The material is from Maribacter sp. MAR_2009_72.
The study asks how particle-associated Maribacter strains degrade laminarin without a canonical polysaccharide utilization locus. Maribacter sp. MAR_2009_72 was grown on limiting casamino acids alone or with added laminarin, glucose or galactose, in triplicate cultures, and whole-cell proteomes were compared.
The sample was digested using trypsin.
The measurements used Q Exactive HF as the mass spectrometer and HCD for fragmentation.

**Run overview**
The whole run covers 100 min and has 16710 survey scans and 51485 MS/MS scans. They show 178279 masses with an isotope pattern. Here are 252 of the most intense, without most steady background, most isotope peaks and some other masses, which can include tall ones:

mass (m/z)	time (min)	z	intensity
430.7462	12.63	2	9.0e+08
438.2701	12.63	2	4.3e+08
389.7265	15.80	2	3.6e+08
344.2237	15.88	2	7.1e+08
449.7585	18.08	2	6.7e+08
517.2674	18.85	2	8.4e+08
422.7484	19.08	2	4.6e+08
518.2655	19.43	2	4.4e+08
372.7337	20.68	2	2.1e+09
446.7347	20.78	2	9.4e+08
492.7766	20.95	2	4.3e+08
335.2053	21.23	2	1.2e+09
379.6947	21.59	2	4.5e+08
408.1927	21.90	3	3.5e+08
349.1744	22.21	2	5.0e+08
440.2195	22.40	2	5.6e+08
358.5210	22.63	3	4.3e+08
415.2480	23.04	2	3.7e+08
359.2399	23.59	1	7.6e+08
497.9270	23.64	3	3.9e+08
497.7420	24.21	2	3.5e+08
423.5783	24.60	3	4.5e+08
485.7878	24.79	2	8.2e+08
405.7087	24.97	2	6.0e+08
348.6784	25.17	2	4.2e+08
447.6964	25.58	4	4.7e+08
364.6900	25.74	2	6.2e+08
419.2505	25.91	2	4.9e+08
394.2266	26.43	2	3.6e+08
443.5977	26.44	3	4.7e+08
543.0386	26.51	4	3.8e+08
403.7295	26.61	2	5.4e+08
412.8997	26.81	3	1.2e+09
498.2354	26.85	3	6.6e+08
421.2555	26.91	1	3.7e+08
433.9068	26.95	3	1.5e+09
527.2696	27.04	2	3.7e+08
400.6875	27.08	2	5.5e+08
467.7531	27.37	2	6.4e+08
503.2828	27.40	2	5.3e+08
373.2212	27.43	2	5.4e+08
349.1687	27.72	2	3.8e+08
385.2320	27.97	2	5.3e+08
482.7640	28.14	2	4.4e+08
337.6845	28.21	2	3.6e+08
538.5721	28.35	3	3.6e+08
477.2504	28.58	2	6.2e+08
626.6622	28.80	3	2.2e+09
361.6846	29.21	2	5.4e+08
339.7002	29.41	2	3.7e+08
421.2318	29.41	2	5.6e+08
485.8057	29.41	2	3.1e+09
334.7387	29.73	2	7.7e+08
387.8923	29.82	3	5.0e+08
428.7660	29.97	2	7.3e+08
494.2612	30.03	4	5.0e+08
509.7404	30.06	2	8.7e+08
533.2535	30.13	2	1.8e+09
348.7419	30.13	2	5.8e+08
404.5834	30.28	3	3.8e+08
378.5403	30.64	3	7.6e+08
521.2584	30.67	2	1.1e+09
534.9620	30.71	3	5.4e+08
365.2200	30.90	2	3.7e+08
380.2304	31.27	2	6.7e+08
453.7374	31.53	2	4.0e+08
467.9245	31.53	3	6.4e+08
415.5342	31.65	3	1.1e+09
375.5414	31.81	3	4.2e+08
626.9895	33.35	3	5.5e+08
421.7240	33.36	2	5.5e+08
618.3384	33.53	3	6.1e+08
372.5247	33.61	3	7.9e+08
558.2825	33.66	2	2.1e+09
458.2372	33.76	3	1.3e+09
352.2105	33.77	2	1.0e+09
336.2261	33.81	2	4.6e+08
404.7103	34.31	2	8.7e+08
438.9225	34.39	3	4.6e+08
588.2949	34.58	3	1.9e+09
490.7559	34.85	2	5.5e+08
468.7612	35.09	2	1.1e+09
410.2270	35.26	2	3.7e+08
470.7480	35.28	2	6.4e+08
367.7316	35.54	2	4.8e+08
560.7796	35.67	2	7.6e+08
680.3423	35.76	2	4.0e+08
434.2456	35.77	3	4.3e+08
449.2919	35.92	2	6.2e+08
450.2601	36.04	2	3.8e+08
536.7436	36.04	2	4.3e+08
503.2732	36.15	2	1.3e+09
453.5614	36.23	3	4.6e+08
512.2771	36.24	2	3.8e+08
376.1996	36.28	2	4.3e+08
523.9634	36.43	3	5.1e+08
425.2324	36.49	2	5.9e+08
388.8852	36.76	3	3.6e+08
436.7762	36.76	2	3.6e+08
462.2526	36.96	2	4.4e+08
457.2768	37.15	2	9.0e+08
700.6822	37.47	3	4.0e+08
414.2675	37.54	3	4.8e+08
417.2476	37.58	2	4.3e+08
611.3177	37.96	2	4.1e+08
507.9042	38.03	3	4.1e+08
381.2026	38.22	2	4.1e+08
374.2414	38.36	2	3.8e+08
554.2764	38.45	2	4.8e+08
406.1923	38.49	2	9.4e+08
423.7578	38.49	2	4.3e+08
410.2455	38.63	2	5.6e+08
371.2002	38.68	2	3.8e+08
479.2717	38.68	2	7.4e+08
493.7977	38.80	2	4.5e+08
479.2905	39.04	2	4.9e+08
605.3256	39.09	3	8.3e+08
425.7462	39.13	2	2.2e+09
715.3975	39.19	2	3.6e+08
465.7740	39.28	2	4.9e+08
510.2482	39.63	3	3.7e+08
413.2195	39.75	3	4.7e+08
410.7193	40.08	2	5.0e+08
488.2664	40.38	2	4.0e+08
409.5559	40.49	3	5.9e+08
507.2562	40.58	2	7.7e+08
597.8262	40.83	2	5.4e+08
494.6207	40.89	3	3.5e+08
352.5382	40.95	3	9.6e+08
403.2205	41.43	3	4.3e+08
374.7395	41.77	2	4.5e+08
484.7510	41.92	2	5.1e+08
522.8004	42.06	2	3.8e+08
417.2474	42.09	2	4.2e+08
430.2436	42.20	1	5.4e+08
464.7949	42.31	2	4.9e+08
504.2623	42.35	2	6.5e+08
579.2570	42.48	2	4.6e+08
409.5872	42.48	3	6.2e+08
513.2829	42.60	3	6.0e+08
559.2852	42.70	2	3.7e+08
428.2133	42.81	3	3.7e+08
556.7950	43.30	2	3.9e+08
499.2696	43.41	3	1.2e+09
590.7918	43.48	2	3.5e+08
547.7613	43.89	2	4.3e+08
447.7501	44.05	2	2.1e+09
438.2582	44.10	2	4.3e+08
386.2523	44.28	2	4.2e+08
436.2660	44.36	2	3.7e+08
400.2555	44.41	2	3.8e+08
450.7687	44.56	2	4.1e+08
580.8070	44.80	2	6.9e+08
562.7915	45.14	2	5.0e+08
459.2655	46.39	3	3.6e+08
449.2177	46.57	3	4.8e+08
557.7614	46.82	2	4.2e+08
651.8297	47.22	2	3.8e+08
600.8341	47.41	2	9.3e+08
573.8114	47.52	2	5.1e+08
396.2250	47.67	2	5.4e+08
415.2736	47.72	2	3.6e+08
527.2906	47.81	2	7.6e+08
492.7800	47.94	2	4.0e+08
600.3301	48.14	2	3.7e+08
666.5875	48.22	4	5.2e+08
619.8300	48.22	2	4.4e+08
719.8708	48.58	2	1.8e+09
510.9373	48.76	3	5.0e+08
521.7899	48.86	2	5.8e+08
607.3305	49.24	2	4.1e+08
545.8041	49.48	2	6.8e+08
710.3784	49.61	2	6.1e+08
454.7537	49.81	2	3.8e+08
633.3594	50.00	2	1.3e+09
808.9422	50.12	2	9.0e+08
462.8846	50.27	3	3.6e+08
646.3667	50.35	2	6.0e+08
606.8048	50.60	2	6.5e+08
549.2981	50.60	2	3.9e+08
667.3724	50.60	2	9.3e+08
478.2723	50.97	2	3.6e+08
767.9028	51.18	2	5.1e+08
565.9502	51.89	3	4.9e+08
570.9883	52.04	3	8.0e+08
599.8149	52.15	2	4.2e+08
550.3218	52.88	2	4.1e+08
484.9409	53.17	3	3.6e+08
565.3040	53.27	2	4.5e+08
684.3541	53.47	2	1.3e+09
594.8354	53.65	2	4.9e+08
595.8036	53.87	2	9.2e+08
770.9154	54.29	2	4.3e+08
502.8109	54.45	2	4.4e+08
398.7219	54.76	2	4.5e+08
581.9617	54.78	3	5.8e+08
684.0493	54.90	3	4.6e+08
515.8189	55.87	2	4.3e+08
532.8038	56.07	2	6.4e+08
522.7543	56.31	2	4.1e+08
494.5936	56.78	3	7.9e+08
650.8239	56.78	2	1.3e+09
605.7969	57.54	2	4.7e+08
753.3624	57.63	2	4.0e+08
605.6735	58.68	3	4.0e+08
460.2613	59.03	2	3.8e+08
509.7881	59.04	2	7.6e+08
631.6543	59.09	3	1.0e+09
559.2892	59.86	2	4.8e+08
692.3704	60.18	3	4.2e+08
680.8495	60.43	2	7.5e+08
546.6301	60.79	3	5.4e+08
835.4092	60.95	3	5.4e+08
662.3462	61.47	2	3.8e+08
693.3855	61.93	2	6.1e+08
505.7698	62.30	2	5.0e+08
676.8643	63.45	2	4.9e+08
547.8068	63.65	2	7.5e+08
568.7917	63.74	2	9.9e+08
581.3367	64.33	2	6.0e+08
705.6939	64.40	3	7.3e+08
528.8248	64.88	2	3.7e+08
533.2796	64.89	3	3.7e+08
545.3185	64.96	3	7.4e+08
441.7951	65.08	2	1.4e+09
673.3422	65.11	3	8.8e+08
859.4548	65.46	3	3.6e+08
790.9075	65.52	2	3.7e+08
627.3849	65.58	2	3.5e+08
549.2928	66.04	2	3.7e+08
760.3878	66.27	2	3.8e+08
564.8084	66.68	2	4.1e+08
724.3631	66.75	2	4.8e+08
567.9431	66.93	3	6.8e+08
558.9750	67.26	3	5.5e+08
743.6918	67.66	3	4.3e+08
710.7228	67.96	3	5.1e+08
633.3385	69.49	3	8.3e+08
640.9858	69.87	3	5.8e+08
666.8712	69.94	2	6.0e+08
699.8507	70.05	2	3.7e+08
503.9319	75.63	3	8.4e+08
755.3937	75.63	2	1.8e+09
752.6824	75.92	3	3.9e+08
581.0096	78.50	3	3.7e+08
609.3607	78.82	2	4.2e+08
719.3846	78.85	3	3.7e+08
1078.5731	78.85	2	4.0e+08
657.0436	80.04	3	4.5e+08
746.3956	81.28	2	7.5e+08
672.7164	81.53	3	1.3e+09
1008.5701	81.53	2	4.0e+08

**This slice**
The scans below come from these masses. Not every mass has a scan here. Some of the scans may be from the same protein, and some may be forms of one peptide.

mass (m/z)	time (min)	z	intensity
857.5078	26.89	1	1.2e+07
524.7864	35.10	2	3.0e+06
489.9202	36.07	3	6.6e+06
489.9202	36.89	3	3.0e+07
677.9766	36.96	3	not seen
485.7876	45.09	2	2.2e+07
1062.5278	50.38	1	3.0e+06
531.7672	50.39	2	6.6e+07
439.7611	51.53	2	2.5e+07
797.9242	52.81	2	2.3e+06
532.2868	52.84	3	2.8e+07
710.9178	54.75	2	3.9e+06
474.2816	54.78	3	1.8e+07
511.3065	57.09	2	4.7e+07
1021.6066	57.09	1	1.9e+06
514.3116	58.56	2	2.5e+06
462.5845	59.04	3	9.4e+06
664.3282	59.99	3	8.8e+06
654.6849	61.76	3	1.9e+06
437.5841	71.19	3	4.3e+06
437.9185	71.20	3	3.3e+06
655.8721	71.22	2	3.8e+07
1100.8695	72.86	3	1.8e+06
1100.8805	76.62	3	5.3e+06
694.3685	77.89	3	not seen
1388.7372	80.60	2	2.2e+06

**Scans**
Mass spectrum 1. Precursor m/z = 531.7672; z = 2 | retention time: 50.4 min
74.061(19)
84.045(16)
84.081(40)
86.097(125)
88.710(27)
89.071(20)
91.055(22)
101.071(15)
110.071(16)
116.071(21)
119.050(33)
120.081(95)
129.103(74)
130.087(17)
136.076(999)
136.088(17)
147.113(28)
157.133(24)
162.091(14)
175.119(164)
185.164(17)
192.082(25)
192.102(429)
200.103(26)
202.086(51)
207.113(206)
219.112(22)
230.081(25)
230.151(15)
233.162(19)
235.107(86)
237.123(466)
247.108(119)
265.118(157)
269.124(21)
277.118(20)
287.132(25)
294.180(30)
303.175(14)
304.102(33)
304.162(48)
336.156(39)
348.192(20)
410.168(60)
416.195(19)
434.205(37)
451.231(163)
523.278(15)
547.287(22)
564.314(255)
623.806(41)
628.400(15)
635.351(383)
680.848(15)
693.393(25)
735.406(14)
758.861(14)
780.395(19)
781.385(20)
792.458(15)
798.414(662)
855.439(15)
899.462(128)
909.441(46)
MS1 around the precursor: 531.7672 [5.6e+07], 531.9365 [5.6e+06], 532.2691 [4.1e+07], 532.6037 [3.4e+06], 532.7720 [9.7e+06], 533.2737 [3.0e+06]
Interpretation: YTYALFER (0.99)
Protein: Phosphoribosylaminoimidazole-succinocarboxamide synthase (purC, A0ABY0UHY3, Maribacter dokdonensis)
Ion assignments: Imm-T = 74.061 | Imm-E-H2O = 84.045 | Imm-L/I = 86.097 | Imm-F = 120.081 | Imm-Y = 136.076 | y(1) = 175.119 | int. YA-CO = 207.113 | int. YA = 235.107 | a(2) = 237.123 | b(2)-H2O = 247.108 | b(2) = 265.118 | int. FE = 277.118 | y(2)-NH3 = 287.132 | y(2) = 304.162 | int. TYA = 336.156 | int. YAL = 348.192 | b(3)-H2O = 410.168 | y(3)-NH3 = 434.205 | y(3) = 451.231 | y(4)-NH3 = 547.287 | y(4) = 564.314 | y(5) = 635.351 | y(6)-NH3 = 781.385 | y(6) = 798.414 | y(7) = 899.462

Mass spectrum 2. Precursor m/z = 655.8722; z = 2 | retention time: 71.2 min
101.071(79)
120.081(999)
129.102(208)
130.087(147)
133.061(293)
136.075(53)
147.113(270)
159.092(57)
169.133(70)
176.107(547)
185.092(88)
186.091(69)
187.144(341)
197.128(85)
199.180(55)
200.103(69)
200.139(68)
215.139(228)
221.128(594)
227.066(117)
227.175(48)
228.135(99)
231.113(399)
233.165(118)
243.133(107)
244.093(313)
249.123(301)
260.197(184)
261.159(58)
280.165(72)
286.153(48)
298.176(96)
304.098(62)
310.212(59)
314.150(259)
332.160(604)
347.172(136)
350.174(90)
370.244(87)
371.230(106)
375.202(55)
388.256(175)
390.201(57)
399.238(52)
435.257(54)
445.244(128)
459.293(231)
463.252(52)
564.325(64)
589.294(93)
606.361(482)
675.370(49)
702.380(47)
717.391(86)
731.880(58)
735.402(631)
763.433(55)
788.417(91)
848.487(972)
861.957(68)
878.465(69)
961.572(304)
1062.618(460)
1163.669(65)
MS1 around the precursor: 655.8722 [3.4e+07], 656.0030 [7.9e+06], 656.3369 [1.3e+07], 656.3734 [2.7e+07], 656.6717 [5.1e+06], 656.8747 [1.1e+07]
Interpretation: FTTLLEFAQLK (0.99)
Ion assignments: Imm-Q = 101.071 | Imm-F = 120.081 | y(1)-H2O = 129.102 | y(1)-NH3 = 130.087 | y(1) = 147.113 | int. TL-CO = 187.144 | int. TL-H2O = 197.128 | int. LL-CO = 199.180 | int. AQ = 200.103 | int. TL = 215.139 | a(2) = 221.128 | int. LL = 227.175 | b(2)-H2O = 231.113 | int. LE = 243.133 | b(2) = 249.123 | y(2) = 260.197 | b(3)-H2O = 332.160 | int. FAQ = 347.172 | b(3) = 350.174 | y(3)-H2O = 370.244 | y(3)-NH3 = 371.230 | y(3) = 388.256 | int. LEF = 390.201 | a(4) = 435.257 | b(4)-H2O = 445.244 | y(4) = 459.293 | b(4) = 463.252 | y(5) = 606.361 | y(6)-H2O = 717.391 | y(6) = 735.402 | y(7) = 848.487 | y(8) = 961.572 | y(9) = 1062.618 | y(10) = 1163.669

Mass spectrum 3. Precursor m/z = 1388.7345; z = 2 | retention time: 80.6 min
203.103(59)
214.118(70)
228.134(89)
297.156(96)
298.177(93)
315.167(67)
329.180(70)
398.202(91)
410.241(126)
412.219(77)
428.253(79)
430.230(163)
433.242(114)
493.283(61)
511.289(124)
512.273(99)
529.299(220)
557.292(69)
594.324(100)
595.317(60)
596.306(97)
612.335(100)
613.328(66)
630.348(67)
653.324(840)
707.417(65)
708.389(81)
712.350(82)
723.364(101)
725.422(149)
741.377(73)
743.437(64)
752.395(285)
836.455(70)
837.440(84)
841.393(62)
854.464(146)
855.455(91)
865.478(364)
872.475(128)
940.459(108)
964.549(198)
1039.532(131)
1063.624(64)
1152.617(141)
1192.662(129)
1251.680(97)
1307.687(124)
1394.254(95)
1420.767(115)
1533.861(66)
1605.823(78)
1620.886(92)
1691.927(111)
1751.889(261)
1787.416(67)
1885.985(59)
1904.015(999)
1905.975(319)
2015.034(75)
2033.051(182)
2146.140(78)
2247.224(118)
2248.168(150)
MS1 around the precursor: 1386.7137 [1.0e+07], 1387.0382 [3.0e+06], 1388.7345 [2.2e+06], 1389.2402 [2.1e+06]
Interpretation: TTINVTLEPDASLLDEVVLVGYGTQK selected as M+1 (0.99)
Ion assignments: b(2) = 203.103 | int. NV = 214.118 | int. IN = 228.134 | int. NVT-H2O = 297.156 | b(3)-H2O = 298.177 | int. NVT = 315.167 | int. TIN = 329.180 | b(4)-H2O = 412.219 | int. TINV = 428.253 | b(4) = 430.230 | y(4) = 433.242 | b(5)-H2O = 511.289 | b(5)-NH3 = 512.273 | b(5) = 529.299 | y(5) = 596.306 | b(6)-H2O = 612.335 | b(6)-NH3 = 613.328 | b(6) = 630.348 | y(6) = 653.324 | b(7)-H2O = 725.422 | b(7) = 743.437 | y(7) = 752.395 | b(8)-H2O = 854.464 | b(8)-NH3 = 855.455 | y(8) = 865.478 | b(8) = 872.475 | y(9) = 964.549 | y(10) = 1063.624 | y(11) = 1192.662 | y(12) = 1307.687 | y(13) = 1420.767 | y(14) = 1533.861 | y(15) = 1620.886 | y(16) = 1691.927 | y(18)-H2O = 1885.985 | y(18) = 1904.015 | y(19)-H2O = 2015.034 | y(19) = 2033.051 | y(20) = 2146.140

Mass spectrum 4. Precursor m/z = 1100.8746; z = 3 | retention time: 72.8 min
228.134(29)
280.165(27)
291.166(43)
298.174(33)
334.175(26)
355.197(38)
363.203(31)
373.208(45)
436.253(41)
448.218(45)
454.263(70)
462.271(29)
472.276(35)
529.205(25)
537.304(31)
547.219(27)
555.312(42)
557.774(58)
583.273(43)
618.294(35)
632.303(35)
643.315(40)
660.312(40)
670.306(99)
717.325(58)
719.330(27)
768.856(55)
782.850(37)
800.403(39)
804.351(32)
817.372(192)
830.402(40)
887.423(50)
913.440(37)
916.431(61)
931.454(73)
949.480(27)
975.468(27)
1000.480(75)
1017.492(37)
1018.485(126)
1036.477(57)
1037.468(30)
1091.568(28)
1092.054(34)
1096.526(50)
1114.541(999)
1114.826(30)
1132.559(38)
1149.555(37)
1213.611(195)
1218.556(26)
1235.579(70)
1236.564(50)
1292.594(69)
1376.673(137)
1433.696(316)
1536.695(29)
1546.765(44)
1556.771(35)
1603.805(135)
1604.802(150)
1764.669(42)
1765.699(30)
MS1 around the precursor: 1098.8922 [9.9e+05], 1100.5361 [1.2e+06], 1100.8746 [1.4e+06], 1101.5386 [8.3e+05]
Interpretation: TIGTVTSGTMSPSMGTGIGLGYVLTVFSEYGSK selected as M+2 (0.90)
Ion assignments: int. GIG = 228.134 | y(3) = 291.166 | int. LGY = 334.175 | b(4)-H2O = 355.197 | b(4) = 373.208 | b(5)-H2O = 454.263 | b(5) = 472.276 | b(6)-H2O = 555.312 | y(5) = 583.273 | y(6) = 670.306 | b(9)-H2O = 800.403 | y(7) = 817.372 | y(8) = 916.431 | b(10)-H2O = 931.454 | b(10) = 949.480 | y(9) = 1017.492 | b(11)-H2O = 1018.485

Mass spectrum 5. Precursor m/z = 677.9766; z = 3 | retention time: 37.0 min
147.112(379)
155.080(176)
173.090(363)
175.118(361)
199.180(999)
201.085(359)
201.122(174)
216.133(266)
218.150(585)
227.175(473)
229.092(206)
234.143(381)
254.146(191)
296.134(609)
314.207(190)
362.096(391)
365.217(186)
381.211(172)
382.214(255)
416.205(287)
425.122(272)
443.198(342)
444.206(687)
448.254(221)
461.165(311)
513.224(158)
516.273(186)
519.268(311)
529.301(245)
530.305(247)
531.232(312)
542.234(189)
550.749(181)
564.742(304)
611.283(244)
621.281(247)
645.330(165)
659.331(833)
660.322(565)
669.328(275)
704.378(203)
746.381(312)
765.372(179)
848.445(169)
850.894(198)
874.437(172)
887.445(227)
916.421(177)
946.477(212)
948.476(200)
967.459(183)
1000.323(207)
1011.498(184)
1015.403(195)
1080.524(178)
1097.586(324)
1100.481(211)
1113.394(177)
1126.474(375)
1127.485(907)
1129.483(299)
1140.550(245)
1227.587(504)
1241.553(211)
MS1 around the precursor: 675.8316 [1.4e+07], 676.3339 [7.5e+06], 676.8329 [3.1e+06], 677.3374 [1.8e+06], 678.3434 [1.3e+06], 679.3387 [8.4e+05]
Interpretation: AEMGDHDEDISKEDILSK (0.90)
Protein: Phosphoribosylaminoimidazole-succinocarboxamide synthase (purC, A0ABY0UHY3, Maribacter dokdonensis)
Ion assignments: y(1) = 147.112 | a(2) = 173.090 | b(2) = 201.085 | y(2)-H2O = 216.133 | y(2) = 234.143 | y(16)+++ = 611.283 | y(6) = 704.378 | y(15)++ = 850.894 | y(16)++ = 916.421 | b(9) = 1000.323
Likely also present: KSEYSIQLMEK [z=2] - y(7) = 848.445 | b(9) = 1080.524 | y(9) = 1140.550 | y(10) = 1227.587

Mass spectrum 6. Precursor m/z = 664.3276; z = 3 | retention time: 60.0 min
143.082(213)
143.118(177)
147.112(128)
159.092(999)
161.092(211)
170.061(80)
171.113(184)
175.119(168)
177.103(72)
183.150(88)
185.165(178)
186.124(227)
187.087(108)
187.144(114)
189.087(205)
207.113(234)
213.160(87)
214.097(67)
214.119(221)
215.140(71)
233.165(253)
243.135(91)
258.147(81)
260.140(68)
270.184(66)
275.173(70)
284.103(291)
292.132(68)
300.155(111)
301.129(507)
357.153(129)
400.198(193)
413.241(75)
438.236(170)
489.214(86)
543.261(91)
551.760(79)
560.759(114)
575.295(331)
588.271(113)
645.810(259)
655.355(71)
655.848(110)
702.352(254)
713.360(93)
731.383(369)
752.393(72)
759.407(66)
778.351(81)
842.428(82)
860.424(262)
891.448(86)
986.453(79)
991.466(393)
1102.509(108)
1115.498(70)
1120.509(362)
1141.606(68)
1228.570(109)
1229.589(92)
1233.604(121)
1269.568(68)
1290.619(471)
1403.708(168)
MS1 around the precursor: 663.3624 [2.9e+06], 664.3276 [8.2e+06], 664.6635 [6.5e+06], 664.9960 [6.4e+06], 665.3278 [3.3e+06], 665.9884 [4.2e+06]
Interpretation: STWNVIGLEMEGVHYQK (0.99)
Protein: Uncharacterized protein (SAMN05192545_3388, A0ABY0UX52, Maribacter dokdonensis)
Ion assignments: int. IG-CO = 143.118 | y(1) = 147.112 | Imm-W = 159.092 | a(2) = 161.092 | int. IG = 171.113 | int. VI-CO = 185.165 | int. NV-CO = 186.124 | b(2) = 189.087 | int. VI = 213.160 | int. NV = 214.119 | int. LE-CO = 215.140 | int. LE = 243.135 | y(2)-NH3 = 258.147 | int. VIG = 270.184 | y(2) = 275.173 | int. YQ = 292.132 | int. GLE = 300.155 | int. WN = 301.129 | b(3)-H2O = 357.153 | int. WNV = 400.198 | int. IGLE = 413.241 | y(3) = 438.236 | b(4) = 489.214 | y(9)-H2O++ = 551.760 | y(9)++ = 560.759 | y(4) = 575.295 | b(5) = 588.271 | y(11)++ = 645.810 | y(12)++ = 702.352 | y(6) = 731.383 | y(7)-H2O = 842.428 | y(7) = 860.424 | y(8) = 991.466 | y(9)-H2O = 1102.509 | y(9) = 1120.509 | y(10) = 1233.604 | y(11) = 1290.619 | y(12) = 1403.708

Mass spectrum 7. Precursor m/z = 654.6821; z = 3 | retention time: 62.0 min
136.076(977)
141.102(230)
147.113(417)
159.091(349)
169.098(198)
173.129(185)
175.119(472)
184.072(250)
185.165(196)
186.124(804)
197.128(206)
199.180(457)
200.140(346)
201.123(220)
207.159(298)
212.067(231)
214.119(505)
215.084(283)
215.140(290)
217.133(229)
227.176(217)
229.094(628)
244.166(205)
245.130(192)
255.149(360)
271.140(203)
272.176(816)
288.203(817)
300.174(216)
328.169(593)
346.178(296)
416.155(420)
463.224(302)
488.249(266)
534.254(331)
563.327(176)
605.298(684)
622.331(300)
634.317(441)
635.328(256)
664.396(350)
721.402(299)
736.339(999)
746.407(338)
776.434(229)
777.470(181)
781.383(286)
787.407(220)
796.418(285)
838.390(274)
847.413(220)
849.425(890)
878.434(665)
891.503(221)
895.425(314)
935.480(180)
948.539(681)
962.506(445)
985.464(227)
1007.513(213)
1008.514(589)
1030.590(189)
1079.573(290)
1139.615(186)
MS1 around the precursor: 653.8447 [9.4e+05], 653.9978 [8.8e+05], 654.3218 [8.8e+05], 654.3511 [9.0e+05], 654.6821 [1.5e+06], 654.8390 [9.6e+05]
Interpretation: NVGVPFAHTMIAFQSTLK selected as M+1 (0.45)
Ion assignments: y(1) = 147.113 | a(2) = 186.124 | b(2) = 214.119 | b(3) = 271.140 | y(7)-H2O = 776.434 | y(14)-H2O++ = 787.407 | y(14)++ = 796.418 | y(10) = 1139.615

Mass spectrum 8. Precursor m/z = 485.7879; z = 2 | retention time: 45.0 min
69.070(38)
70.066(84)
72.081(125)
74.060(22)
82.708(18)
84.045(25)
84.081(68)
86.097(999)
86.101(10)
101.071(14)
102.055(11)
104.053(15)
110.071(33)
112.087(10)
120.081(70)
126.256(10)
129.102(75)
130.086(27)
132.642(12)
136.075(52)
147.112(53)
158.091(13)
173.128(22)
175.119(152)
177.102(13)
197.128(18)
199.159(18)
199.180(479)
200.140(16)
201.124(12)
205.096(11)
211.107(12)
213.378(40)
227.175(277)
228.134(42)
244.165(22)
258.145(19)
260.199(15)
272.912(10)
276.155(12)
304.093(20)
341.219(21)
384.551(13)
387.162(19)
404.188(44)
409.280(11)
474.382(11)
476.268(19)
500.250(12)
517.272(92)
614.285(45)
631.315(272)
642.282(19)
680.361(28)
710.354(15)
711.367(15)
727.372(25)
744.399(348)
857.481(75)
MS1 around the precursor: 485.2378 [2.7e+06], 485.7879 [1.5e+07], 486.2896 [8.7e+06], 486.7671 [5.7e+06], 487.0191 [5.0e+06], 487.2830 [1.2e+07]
Interpretation: ILINLNDR (0.98)
Ion assignments: Imm-L/I = 86.097 | Imm-R-NH3 = 112.087 | y(1)-NH3 = 158.091 | y(1) = 175.119 | a(2) = 199.180 | int. IN-CO = 200.140 | b(2) = 227.175 | int. IN = 228.134 | int. LIN = 341.219 | y(3)-NH3 = 387.162 | y(3) = 404.188 | y(4)-NH3 = 500.250 | y(4) = 517.272 | y(5)-NH3 = 614.285 | y(5) = 631.315 | y(6)-NH3 = 727.372 | y(6) = 744.399 | y(7) = 857.481

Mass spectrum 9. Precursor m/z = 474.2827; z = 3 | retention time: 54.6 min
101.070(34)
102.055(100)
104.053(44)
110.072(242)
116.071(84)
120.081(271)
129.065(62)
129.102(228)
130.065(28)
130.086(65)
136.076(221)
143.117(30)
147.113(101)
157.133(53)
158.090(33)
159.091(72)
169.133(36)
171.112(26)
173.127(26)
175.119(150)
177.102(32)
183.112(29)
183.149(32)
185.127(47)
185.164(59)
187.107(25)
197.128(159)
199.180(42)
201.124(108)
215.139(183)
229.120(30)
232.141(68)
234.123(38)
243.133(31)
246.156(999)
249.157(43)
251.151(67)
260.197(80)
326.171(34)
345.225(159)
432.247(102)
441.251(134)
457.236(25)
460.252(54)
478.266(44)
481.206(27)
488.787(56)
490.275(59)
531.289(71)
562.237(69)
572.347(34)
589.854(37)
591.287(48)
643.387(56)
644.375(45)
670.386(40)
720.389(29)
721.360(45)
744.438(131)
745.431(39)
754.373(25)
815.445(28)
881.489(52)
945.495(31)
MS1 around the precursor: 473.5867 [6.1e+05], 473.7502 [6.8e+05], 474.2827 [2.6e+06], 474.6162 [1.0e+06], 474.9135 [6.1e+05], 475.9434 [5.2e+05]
Interpretation: EIALIHTANILGR (0.85) / EIAIIHTANILGR (0.15)
These differ only by I and L, which have the same mass.
Protein: Uncharacterized protein (SAMN05192545_3388, A0ABY0UX52, Maribacter dokdonensis)
Ion assignments for the leading candidate: a(1) = 102.055 | Imm-H = 110.072 | y(1)-NH3 = 158.090 | y(1) = 175.119 | a(2) = 215.139 | y(2) = 232.141 | b(2) = 243.133 | y(3) = 345.225 | y(8)-H2O++ = 432.247 | y(8)++ = 441.251 | y(9)-H2O++ = 488.787 | y(5) = 572.347 | y(11)++ = 589.854 | y(6) = 643.387 | y(7) = 744.438 | y(8) = 881.489

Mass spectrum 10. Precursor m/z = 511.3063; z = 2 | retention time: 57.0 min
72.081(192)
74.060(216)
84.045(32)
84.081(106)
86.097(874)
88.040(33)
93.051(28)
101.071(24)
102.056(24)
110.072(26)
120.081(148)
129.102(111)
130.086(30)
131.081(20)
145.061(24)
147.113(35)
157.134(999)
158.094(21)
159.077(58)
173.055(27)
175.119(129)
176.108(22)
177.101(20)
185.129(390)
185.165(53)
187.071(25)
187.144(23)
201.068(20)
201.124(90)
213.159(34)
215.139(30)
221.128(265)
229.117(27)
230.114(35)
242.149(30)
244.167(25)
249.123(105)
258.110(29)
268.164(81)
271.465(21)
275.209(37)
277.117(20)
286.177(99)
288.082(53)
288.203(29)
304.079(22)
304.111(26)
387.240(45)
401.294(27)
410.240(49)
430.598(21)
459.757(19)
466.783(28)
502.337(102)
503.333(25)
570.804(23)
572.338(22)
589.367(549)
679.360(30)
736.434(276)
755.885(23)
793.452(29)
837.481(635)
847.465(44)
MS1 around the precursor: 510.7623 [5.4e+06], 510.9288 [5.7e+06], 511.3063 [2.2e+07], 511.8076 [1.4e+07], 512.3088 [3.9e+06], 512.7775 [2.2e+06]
Interpretation: AITFSTLLR (0.99)
Protein: a variant or close relative of Uncharacterized protein (SAMN05192545_3388, A0ABY0UX52, Maribacter dokdonensis)
Ion assignments: Imm-T = 74.060 | Imm-L/I = 86.097 | Imm-F = 120.081 | a(2) = 157.134 | y(1)-NH3 = 158.094 | y(1) = 175.119 | b(2) = 185.129 | int. IT-CO = 187.144 | int. IT = 215.139 | int. TF-CO = 221.128 | int. TF = 249.123 | b(3)-H2O = 268.164 | b(3) = 286.177 | y(2) = 288.203 | y(7)-H2O++ = 410.240 | y(8)-H2O++ = 466.783 | y(4) = 502.337 | y(5)-NH3 = 572.338 | y(5) = 589.367 | y(6) = 736.434 | y(7) = 837.481

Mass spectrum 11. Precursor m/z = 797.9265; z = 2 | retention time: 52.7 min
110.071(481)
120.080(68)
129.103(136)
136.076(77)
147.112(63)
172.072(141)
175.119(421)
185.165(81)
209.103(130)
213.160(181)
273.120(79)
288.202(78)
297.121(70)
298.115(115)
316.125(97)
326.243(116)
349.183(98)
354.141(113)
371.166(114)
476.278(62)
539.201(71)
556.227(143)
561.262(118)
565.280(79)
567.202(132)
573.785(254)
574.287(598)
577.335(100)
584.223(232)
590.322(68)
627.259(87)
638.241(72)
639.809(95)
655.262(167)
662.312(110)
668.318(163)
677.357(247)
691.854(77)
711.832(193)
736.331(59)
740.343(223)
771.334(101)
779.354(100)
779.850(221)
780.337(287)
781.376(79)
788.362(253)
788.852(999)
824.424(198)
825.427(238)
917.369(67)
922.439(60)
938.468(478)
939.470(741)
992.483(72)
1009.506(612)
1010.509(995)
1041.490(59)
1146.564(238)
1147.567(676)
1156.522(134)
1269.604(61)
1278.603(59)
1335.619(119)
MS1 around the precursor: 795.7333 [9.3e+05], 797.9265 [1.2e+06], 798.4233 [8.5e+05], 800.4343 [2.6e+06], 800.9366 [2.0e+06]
Interpretation: IVLIDEIHTPDSSR (0.99)
Protein: Phosphoribosylaminoimidazole-succinocarboxamide synthase (purC, A0ABY0UHY3, Maribacter dokdonensis)
Ion assignments: Imm-H = 110.071 | y(1) = 175.119 | a(2) = 185.165 | b(2) = 213.160 | b(3) = 326.243 | y(3) = 349.183 | y(5) = 561.262 | y(6) = 662.312 | y(12)++ = 691.854 | y(9) = 1041.490 | y(10) = 1156.522 | y(11) = 1269.604

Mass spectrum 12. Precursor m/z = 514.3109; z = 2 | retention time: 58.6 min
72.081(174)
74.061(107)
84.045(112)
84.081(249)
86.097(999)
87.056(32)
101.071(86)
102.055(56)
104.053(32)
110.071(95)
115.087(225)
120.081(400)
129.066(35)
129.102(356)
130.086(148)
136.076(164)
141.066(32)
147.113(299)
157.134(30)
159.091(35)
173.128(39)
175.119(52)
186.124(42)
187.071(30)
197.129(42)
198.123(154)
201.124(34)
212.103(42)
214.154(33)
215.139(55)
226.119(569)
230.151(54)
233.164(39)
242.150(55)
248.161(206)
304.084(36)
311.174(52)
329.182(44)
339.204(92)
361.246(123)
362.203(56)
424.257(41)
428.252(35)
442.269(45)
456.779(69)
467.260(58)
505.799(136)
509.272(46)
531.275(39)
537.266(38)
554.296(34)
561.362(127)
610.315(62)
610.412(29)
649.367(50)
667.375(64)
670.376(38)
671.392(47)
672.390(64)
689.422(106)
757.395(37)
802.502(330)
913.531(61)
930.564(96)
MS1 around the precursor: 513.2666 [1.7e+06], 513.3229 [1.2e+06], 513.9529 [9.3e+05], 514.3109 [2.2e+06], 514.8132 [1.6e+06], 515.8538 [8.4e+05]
Interpretation: PQLQSILTK (0.99)
Ion assignments: Imm-T = 74.061 | Imm-Q-NH3 = 84.045 | Imm-K-NH3 = 84.081 | Imm-L/I = 86.097 | Imm-Q = 101.071 | y(1)-H2O = 129.102 | y(1)-NH3 = 130.086 | y(1) = 147.113 | int. SI-CO = 173.128 | int. LT-H2O = 197.129 | a(2) = 198.123 | int. SI = 201.124 | int. QL-CO = 214.154 | int. LT = 215.139 | b(2) = 226.119 | y(2)-H2O = 230.151 | int. QL = 242.150 | y(2) = 248.161 | int. LQS-H2O = 311.174 | int. LQS = 329.182 | b(3) = 339.204 | y(3) = 361.246 | int. LQSI = 442.269 | y(8)-H2O++ = 456.779 | b(4) = 467.260 | precursor-NH3++ = 505.799 | b(5)-NH3 = 537.266 | b(5) = 554.296 | y(5) = 561.362 | b(6)-H2O = 649.367 | b(6) = 667.375 | y(6)-NH3 = 672.390 | y(6) = 689.422 | y(7) = 802.502 | y(8)-NH3 = 913.531 | y(8) = 930.564

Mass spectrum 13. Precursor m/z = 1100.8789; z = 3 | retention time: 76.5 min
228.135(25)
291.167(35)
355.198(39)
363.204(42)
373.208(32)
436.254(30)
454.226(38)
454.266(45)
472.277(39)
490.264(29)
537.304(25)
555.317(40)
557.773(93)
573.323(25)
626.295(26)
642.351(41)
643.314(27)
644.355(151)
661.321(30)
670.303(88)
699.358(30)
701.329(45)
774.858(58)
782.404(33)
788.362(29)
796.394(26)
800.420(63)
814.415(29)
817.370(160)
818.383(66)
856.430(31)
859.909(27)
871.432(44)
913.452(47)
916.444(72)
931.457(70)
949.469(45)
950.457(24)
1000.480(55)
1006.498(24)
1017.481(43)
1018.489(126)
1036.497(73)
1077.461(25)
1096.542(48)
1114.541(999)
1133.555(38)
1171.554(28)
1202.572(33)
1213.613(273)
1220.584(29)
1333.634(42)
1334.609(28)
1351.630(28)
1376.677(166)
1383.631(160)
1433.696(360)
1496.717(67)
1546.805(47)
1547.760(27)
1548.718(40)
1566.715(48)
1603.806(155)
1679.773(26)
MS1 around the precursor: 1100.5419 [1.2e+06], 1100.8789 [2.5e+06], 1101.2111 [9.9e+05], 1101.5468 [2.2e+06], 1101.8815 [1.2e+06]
Interpretation: TIGTVTSGTMSPSMGTGIGLGYVLTVFSEYGSK selected as M+2 (0.99)
Ion assignments: int. GIG = 228.135 | y(3) = 291.167 | b(4)-H2O = 355.198 | b(4) = 373.208 | y(4) = 454.226 | b(5)-H2O = 454.266 | b(5) = 472.277 | b(6)-H2O = 555.317 | b(6) = 573.323 | b(7)-H2O = 642.351 | y(6) = 670.303 | b(8)-H2O = 699.358 | b(9)-H2O = 800.420 | y(7) = 817.370 | y(8) = 916.444 | b(10)-H2O = 931.457 | b(10) = 949.469 | y(9)-NH3 = 1000.480 | y(9) = 1017.481 | b(11)-H2O = 1018.489 | b(11) = 1036.497 | b(12) = 1133.555 | b(13)-H2O = 1202.572 | b(13) = 1220.584 | b(14)-H2O = 1333.634 | b(14) = 1351.630 | b(17)-H2O = 1548.718 | b(17) = 1566.715 | b(18) = 1679.773

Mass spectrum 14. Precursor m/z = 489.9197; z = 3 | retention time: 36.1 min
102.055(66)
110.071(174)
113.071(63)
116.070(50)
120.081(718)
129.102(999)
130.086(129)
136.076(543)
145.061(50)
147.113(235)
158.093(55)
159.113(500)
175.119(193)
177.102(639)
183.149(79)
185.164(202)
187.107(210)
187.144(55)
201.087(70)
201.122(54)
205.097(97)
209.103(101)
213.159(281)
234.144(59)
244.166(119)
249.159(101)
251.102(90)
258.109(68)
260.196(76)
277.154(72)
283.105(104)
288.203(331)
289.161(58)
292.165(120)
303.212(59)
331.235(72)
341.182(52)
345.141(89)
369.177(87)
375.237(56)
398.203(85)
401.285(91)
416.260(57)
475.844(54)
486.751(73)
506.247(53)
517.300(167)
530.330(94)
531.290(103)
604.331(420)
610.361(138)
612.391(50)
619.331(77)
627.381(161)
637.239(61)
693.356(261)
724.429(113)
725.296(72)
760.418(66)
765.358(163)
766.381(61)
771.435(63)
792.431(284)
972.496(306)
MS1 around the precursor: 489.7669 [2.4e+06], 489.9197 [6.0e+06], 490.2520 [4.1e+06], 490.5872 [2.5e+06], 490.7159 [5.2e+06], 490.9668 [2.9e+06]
Interpretation: GFYKPN[Deamidated]GVSGEALK (0.95)
Protein: Uncharacterized protein (SAMN05192545_3388, A0ABY0UX52, Maribacter dokdonensis)
Ion assignments: Imm-E = 102.055 | Imm-F = 120.081 | y(1)-H2O = 129.102 | y(1)-NH3 = 130.086 | Imm-Y = 136.076 | y(1) = 147.113 | a(2) = 177.102 | b(2) = 205.097 | int. GEA = 258.109 | y(2) = 260.196 | y(3) = 331.235 | int. KPN[Deamidated] = 341.182 | int. SGEA = 345.141 | int. PN[Deamidated]GV = 369.177 | int. KPN[Deamidated]G = 398.203 | y(10)++ = 486.751 | y(5) = 517.300 | y(6) = 604.331 | y(8) = 760.418 | b(7) = 765.358 | y(10) = 972.496

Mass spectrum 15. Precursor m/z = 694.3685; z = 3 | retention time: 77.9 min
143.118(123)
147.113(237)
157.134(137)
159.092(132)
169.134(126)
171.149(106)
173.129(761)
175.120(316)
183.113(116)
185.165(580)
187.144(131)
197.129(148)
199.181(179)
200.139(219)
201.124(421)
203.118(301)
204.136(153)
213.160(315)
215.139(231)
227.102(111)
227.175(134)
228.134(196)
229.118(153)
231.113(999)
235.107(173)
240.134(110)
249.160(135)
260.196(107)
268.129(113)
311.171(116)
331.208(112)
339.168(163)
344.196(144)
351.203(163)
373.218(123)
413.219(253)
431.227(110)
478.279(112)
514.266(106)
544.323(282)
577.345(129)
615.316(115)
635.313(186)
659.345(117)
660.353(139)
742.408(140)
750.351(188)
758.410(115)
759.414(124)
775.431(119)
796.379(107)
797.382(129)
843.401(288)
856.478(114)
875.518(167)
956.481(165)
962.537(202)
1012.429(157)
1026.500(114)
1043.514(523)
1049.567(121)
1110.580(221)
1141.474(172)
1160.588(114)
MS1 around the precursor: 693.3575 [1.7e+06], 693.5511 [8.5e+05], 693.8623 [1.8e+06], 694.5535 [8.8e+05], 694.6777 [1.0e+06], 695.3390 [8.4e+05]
Interpretation: unidentified

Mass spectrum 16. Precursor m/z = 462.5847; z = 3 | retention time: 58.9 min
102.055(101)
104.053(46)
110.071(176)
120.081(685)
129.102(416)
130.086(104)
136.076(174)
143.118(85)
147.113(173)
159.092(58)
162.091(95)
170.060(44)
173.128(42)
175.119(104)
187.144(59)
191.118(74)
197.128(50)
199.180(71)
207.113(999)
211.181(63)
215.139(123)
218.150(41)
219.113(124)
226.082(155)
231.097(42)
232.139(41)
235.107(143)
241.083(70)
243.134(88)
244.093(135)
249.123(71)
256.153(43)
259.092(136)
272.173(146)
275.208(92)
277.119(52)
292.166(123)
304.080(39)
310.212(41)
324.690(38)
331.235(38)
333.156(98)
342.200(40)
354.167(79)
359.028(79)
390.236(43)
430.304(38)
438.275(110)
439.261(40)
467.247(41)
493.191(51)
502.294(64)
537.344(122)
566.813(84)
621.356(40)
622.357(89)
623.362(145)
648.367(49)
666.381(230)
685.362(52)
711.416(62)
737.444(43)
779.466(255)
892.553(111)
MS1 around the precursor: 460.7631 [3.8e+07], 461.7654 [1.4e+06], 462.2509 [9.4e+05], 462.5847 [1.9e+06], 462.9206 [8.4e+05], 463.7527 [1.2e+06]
Interpretation: SFEEILEVYKK selected as M+1 (0.99)
Protein: Uncharacterized protein (SAMN05192545_3388, A0ABY0UX52, Maribacter dokdonensis)
Ion assignments: Imm-E = 102.055 | Imm-F = 120.081 | y(1)-H2O = 129.102 | y(1)-NH3 = 130.086 | Imm-Y = 136.076 | y(1) = 147.113 | a(2) = 207.113 | int. EI-CO = 215.139 | int. EE-CO = 231.097 | b(2) = 235.107 | int. EE-H2O = 241.083 | int. EI = 243.134 | int. FE-CO = 249.123 | int. EE = 259.092 | y(2) = 275.208 | int. FE = 277.119 | int. YK = 292.166 | y(5)-H2O++ = 324.690 | int. LEV = 342.200 | y(6)++ = 390.236 | y(3) = 438.275 | b(4) = 493.191 | y(8)-H2O++ = 502.294 | y(4) = 537.344 | y(9)-H2O++ = 566.813 | y(5)-H2O = 648.367 | y(5) = 666.381 | y(6) = 779.466 | y(7) = 892.553

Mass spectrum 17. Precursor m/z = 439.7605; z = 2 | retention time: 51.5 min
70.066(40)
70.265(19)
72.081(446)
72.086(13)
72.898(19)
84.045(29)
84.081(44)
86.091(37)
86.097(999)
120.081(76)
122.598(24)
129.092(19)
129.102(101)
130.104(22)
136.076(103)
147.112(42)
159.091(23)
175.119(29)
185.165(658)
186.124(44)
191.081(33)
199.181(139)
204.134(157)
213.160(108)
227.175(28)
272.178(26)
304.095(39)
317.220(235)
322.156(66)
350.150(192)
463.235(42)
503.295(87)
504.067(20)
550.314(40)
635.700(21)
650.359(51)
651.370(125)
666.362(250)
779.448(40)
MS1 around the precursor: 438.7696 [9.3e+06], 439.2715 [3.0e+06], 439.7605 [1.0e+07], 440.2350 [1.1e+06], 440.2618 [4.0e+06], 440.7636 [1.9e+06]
Interpretation: VIYWLGK (0.98)
Protein: Uncharacterized protein (SAMN05192545_3388, A0ABY0UX52, Maribacter dokdonensis)
Ion assignments: Imm-V = 72.081 | Imm-K-NH3 = 84.081 | Imm-L/I = 86.097 | y(1)-H2O = 129.102 | y(1)-H2O M+1 = 130.104 | Imm-Y = 136.076 | y(1) = 147.112 | Imm-W = 159.091 | a(2) = 185.165 | y(2)-H2O = 186.124 | y(2) = 204.134 | b(2) = 213.160 | y(3) = 317.220 | int. YW-CO = 322.156 | int. YW = 350.150 | int. IYW = 463.235 | y(4) = 503.295 | y(5) = 666.362 | y(6) = 779.448

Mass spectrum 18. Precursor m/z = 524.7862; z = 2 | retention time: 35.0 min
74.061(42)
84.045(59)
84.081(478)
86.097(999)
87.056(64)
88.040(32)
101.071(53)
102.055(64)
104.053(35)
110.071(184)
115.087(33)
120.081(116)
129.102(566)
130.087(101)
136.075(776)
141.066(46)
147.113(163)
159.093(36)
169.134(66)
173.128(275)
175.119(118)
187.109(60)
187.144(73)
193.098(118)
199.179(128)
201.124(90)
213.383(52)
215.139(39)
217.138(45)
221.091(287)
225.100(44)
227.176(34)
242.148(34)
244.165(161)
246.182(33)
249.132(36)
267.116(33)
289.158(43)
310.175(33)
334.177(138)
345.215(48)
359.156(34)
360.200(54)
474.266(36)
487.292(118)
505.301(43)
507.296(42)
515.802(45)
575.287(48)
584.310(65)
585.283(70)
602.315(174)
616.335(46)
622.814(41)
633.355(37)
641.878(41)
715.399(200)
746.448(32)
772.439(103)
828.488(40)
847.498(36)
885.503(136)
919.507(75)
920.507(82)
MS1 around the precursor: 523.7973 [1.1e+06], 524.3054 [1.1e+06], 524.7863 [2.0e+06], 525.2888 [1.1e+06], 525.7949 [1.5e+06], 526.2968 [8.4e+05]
Interpretation: none found

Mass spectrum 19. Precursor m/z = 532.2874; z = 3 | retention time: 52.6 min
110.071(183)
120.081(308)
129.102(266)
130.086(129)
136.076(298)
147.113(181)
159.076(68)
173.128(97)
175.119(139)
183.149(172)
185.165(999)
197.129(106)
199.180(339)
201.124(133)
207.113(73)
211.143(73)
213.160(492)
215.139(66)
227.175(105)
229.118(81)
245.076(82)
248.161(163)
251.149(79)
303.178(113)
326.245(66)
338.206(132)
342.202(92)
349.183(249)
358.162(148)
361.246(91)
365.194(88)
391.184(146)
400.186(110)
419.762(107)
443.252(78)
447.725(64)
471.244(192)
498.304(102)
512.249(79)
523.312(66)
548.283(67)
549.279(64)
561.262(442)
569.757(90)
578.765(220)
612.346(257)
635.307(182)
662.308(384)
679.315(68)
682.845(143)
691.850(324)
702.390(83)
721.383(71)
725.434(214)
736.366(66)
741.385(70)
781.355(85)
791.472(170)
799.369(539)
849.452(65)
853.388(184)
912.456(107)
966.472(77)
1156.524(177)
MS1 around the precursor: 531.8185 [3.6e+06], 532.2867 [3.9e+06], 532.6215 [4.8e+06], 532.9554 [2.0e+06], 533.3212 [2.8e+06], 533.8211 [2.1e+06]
Same neutral mass as scan 11, in a different charge state and at about the same time. Shared peaks include scan 11's b(2), b(3), y(1), y(3), y(5), y(6), y(10) and y(12)++.
Interpretation: IVLIDEIHTPDSSR (0.99)
Protein: Phosphoribosylaminoimidazole-succinocarboxamide synthase (purC, A0ABY0UHY3, Maribacter dokdonensis)
Ion assignments: Imm-H = 110.071 | y(1) = 175.119 | a(2) = 185.165 | int. LI-CO = 199.180 | int. ID-CO = 201.124 | b(2) = 213.160 | int. LI = 227.175 | int. ID = 229.118 | int. DE = 245.076 | int. IH = 251.149 | b(3) = 326.245 | int. LID = 342.202 | y(3) = 349.183 | int. IDE = 358.162 | y(7)-H2O++ = 391.184 | y(7)++ = 400.186 | y(8)-H2O++ = 447.725 | int. LIDE = 471.244 | y(9)-H2O++ = 512.249 | y(5) = 561.262 | y(10)-H2O++ = 569.757 | y(10)++ = 578.765 | y(11)++ = 635.307 | y(6) = 662.308 | y(12)-H2O++ = 682.845 | y(12)++ = 691.850 | y(13)++ = 741.385 | y(7)-H2O = 781.355 | y(7) = 799.369 | y(8) = 912.456 | y(10) = 1156.524

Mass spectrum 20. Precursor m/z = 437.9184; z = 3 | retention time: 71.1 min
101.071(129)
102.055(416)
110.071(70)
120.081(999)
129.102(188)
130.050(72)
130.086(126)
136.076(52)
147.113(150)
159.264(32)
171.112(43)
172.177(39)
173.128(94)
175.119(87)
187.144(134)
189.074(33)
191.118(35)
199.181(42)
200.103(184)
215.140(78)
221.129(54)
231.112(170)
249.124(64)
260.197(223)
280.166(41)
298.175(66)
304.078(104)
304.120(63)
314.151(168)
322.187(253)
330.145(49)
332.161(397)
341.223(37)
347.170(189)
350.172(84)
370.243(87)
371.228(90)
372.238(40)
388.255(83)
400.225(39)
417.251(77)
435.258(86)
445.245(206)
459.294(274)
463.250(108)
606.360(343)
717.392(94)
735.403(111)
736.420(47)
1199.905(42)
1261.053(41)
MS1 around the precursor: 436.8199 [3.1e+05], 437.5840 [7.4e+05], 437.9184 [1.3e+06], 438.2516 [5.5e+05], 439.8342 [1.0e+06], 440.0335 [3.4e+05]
Interpretation: FTTLLEFAQLK selected as M+1 (0.99)
Ion assignments: Imm-Q = 101.071 | Imm-E = 102.055 | Imm-F = 120.081 | y(1)-H2O = 129.102 | y(1)-NH3 = 130.086 | y(1) = 147.113 | int. TL-CO = 187.144 | int. AQ = 200.103 | int. TL = 215.140 | a(2) = 221.129 | b(2)-H2O = 231.112 | b(2) = 249.124 | y(2) = 260.197 | b(3)-H2O = 332.161 | int. FAQ = 347.170 | b(3) = 350.172 | y(3)-H2O = 370.243 | y(3)-NH3 = 371.228 | y(3) = 388.255 | a(4) = 435.258 | b(4)-H2O = 445.245 | y(4) = 459.294 | b(4) = 463.250 | y(5) = 606.360 | y(6)-H2O = 717.392 | y(6) = 735.403

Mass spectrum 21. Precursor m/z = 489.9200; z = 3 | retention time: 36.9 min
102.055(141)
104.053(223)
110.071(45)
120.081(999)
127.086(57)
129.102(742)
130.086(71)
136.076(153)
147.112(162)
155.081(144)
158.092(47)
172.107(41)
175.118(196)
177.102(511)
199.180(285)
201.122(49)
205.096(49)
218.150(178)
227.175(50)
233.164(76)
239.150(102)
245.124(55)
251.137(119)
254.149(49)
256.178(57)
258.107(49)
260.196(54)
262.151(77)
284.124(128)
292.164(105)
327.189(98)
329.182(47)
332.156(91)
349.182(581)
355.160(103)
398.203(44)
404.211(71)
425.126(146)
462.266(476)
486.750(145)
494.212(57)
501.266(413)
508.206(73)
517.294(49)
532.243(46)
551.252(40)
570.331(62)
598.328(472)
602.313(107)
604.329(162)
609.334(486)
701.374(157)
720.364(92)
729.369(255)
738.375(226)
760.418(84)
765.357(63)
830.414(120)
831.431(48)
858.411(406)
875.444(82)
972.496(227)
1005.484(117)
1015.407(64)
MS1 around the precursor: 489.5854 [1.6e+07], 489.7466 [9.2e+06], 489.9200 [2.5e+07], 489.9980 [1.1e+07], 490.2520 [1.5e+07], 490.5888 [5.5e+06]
The same precursor as scan 14. Shared peaks include scan 14's b(7), y(1), y(2), y(5), y(6), y(8), y(10) and y(10)++.
Interpretation: GFYKPN[Deamidated]GVSGEALK (0.99)
Protein: Uncharacterized protein (SAMN05192545_3388, A0ABY0UX52, Maribacter dokdonensis)
Ion assignments: Imm-E = 102.055 | Imm-F = 120.081 | y(1)-H2O = 129.102 | y(1)-NH3 = 130.086 | Imm-Y = 136.076 | y(1) = 147.112 | a(2) = 177.102 | b(2) = 205.096 | int. GEA = 258.107 | y(2) = 260.196 | int. KPN[Deamidated]G = 398.203 | y(10)++ = 486.750 | y(5) = 517.294 | y(6) = 604.329 | y(8) = 760.418 | b(7) = 765.357 | y(9)-NH3 = 858.411 | y(9) = 875.444 | y(10) = 972.496
Likely also present: VRPTSGMEFISSR [z=3] - y(1) = 175.118 | b(2) = 256.178 | y(2) = 262.151 | y(3) = 349.182 | y(4) = 462.266 | b(6) = 598.328 | y(5) = 609.334 | b(7) = 729.369 | y(6) = 738.375 | b(9) = 1005.484

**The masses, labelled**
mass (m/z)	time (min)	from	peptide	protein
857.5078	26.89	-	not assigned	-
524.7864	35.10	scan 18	not assigned	-
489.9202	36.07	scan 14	GFYKPN[Deamidated]GVSGEALK	Uncharacterized protein (A0ABY0UX52)
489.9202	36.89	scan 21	GFYKPN[Deamidated]GVSGEALK	Uncharacterized protein (A0ABY0UX52)
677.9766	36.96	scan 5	AEMGDHDEDISKEDILSK	purC
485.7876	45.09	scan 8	ILINLNDR	-
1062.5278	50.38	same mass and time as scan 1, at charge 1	YTYALFER	purC
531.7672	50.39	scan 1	YTYALFER	purC
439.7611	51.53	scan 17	VIYWLGK	Uncharacterized protein (A0ABY0UX52)
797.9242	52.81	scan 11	IVLIDEIHTPDSSR	purC
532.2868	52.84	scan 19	IVLIDEIHTPDSSR	purC
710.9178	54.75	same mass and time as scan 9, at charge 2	EIALIHTANILGR	Uncharacterized protein (A0ABY0UX52)
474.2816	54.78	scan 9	EIALIHTANILGR	Uncharacterized protein (A0ABY0UX52)
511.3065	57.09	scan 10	AITFSTLLR	a variant or close relative of Uncharacterized protein (A0ABY0UX52)
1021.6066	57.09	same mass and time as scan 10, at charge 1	AITFSTLLR	a variant or close relative of Uncharacterized protein (A0ABY0UX52)
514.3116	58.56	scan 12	PQLQSILTK	-
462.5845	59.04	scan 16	SFEEILEVYKK selected as M+1	Uncharacterized protein (A0ABY0UX52)
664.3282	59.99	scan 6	STWNVIGLEMEGVHYQK	Uncharacterized protein (A0ABY0UX52)
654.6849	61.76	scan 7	NVGVPFAHTMIAFQSTLK selected as M+1 (only a guess)	-
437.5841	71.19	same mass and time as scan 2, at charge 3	FTTLLEFAQLK	-
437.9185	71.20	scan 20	FTTLLEFAQLK selected as M+1	-
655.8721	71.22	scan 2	FTTLLEFAQLK	-
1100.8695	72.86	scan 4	TIGTVTSGTMSPSMGTGIGLGYVLTVFSEYGSK selected as M+2	-
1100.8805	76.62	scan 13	TIGTVTSGTMSPSMGTGIGLGYVLTVFSEYGSK selected as M+2	-
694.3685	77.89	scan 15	not assigned	-
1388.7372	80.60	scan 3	TTINVTLEPDASLLDEVVLVGYGTQK selected as M+1	-

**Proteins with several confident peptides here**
- Scans 1, 5, 11 and 19: 3 peptides of Phosphoribosylaminoimidazole-succinocarboxamide synthase (purC, A0ABY0UHY3, Maribacter dokdonensis). These scans cover residues 148-165, 179-186 and 213-226 of its 318 residues.
- Scans 6, 9, 10, 14, 16, 17 and 21: 6 peptides of Uncharacterized protein (SAMN05192545_3388, A0ABY0UX52, Maribacter dokdonensis) or of its close relatives.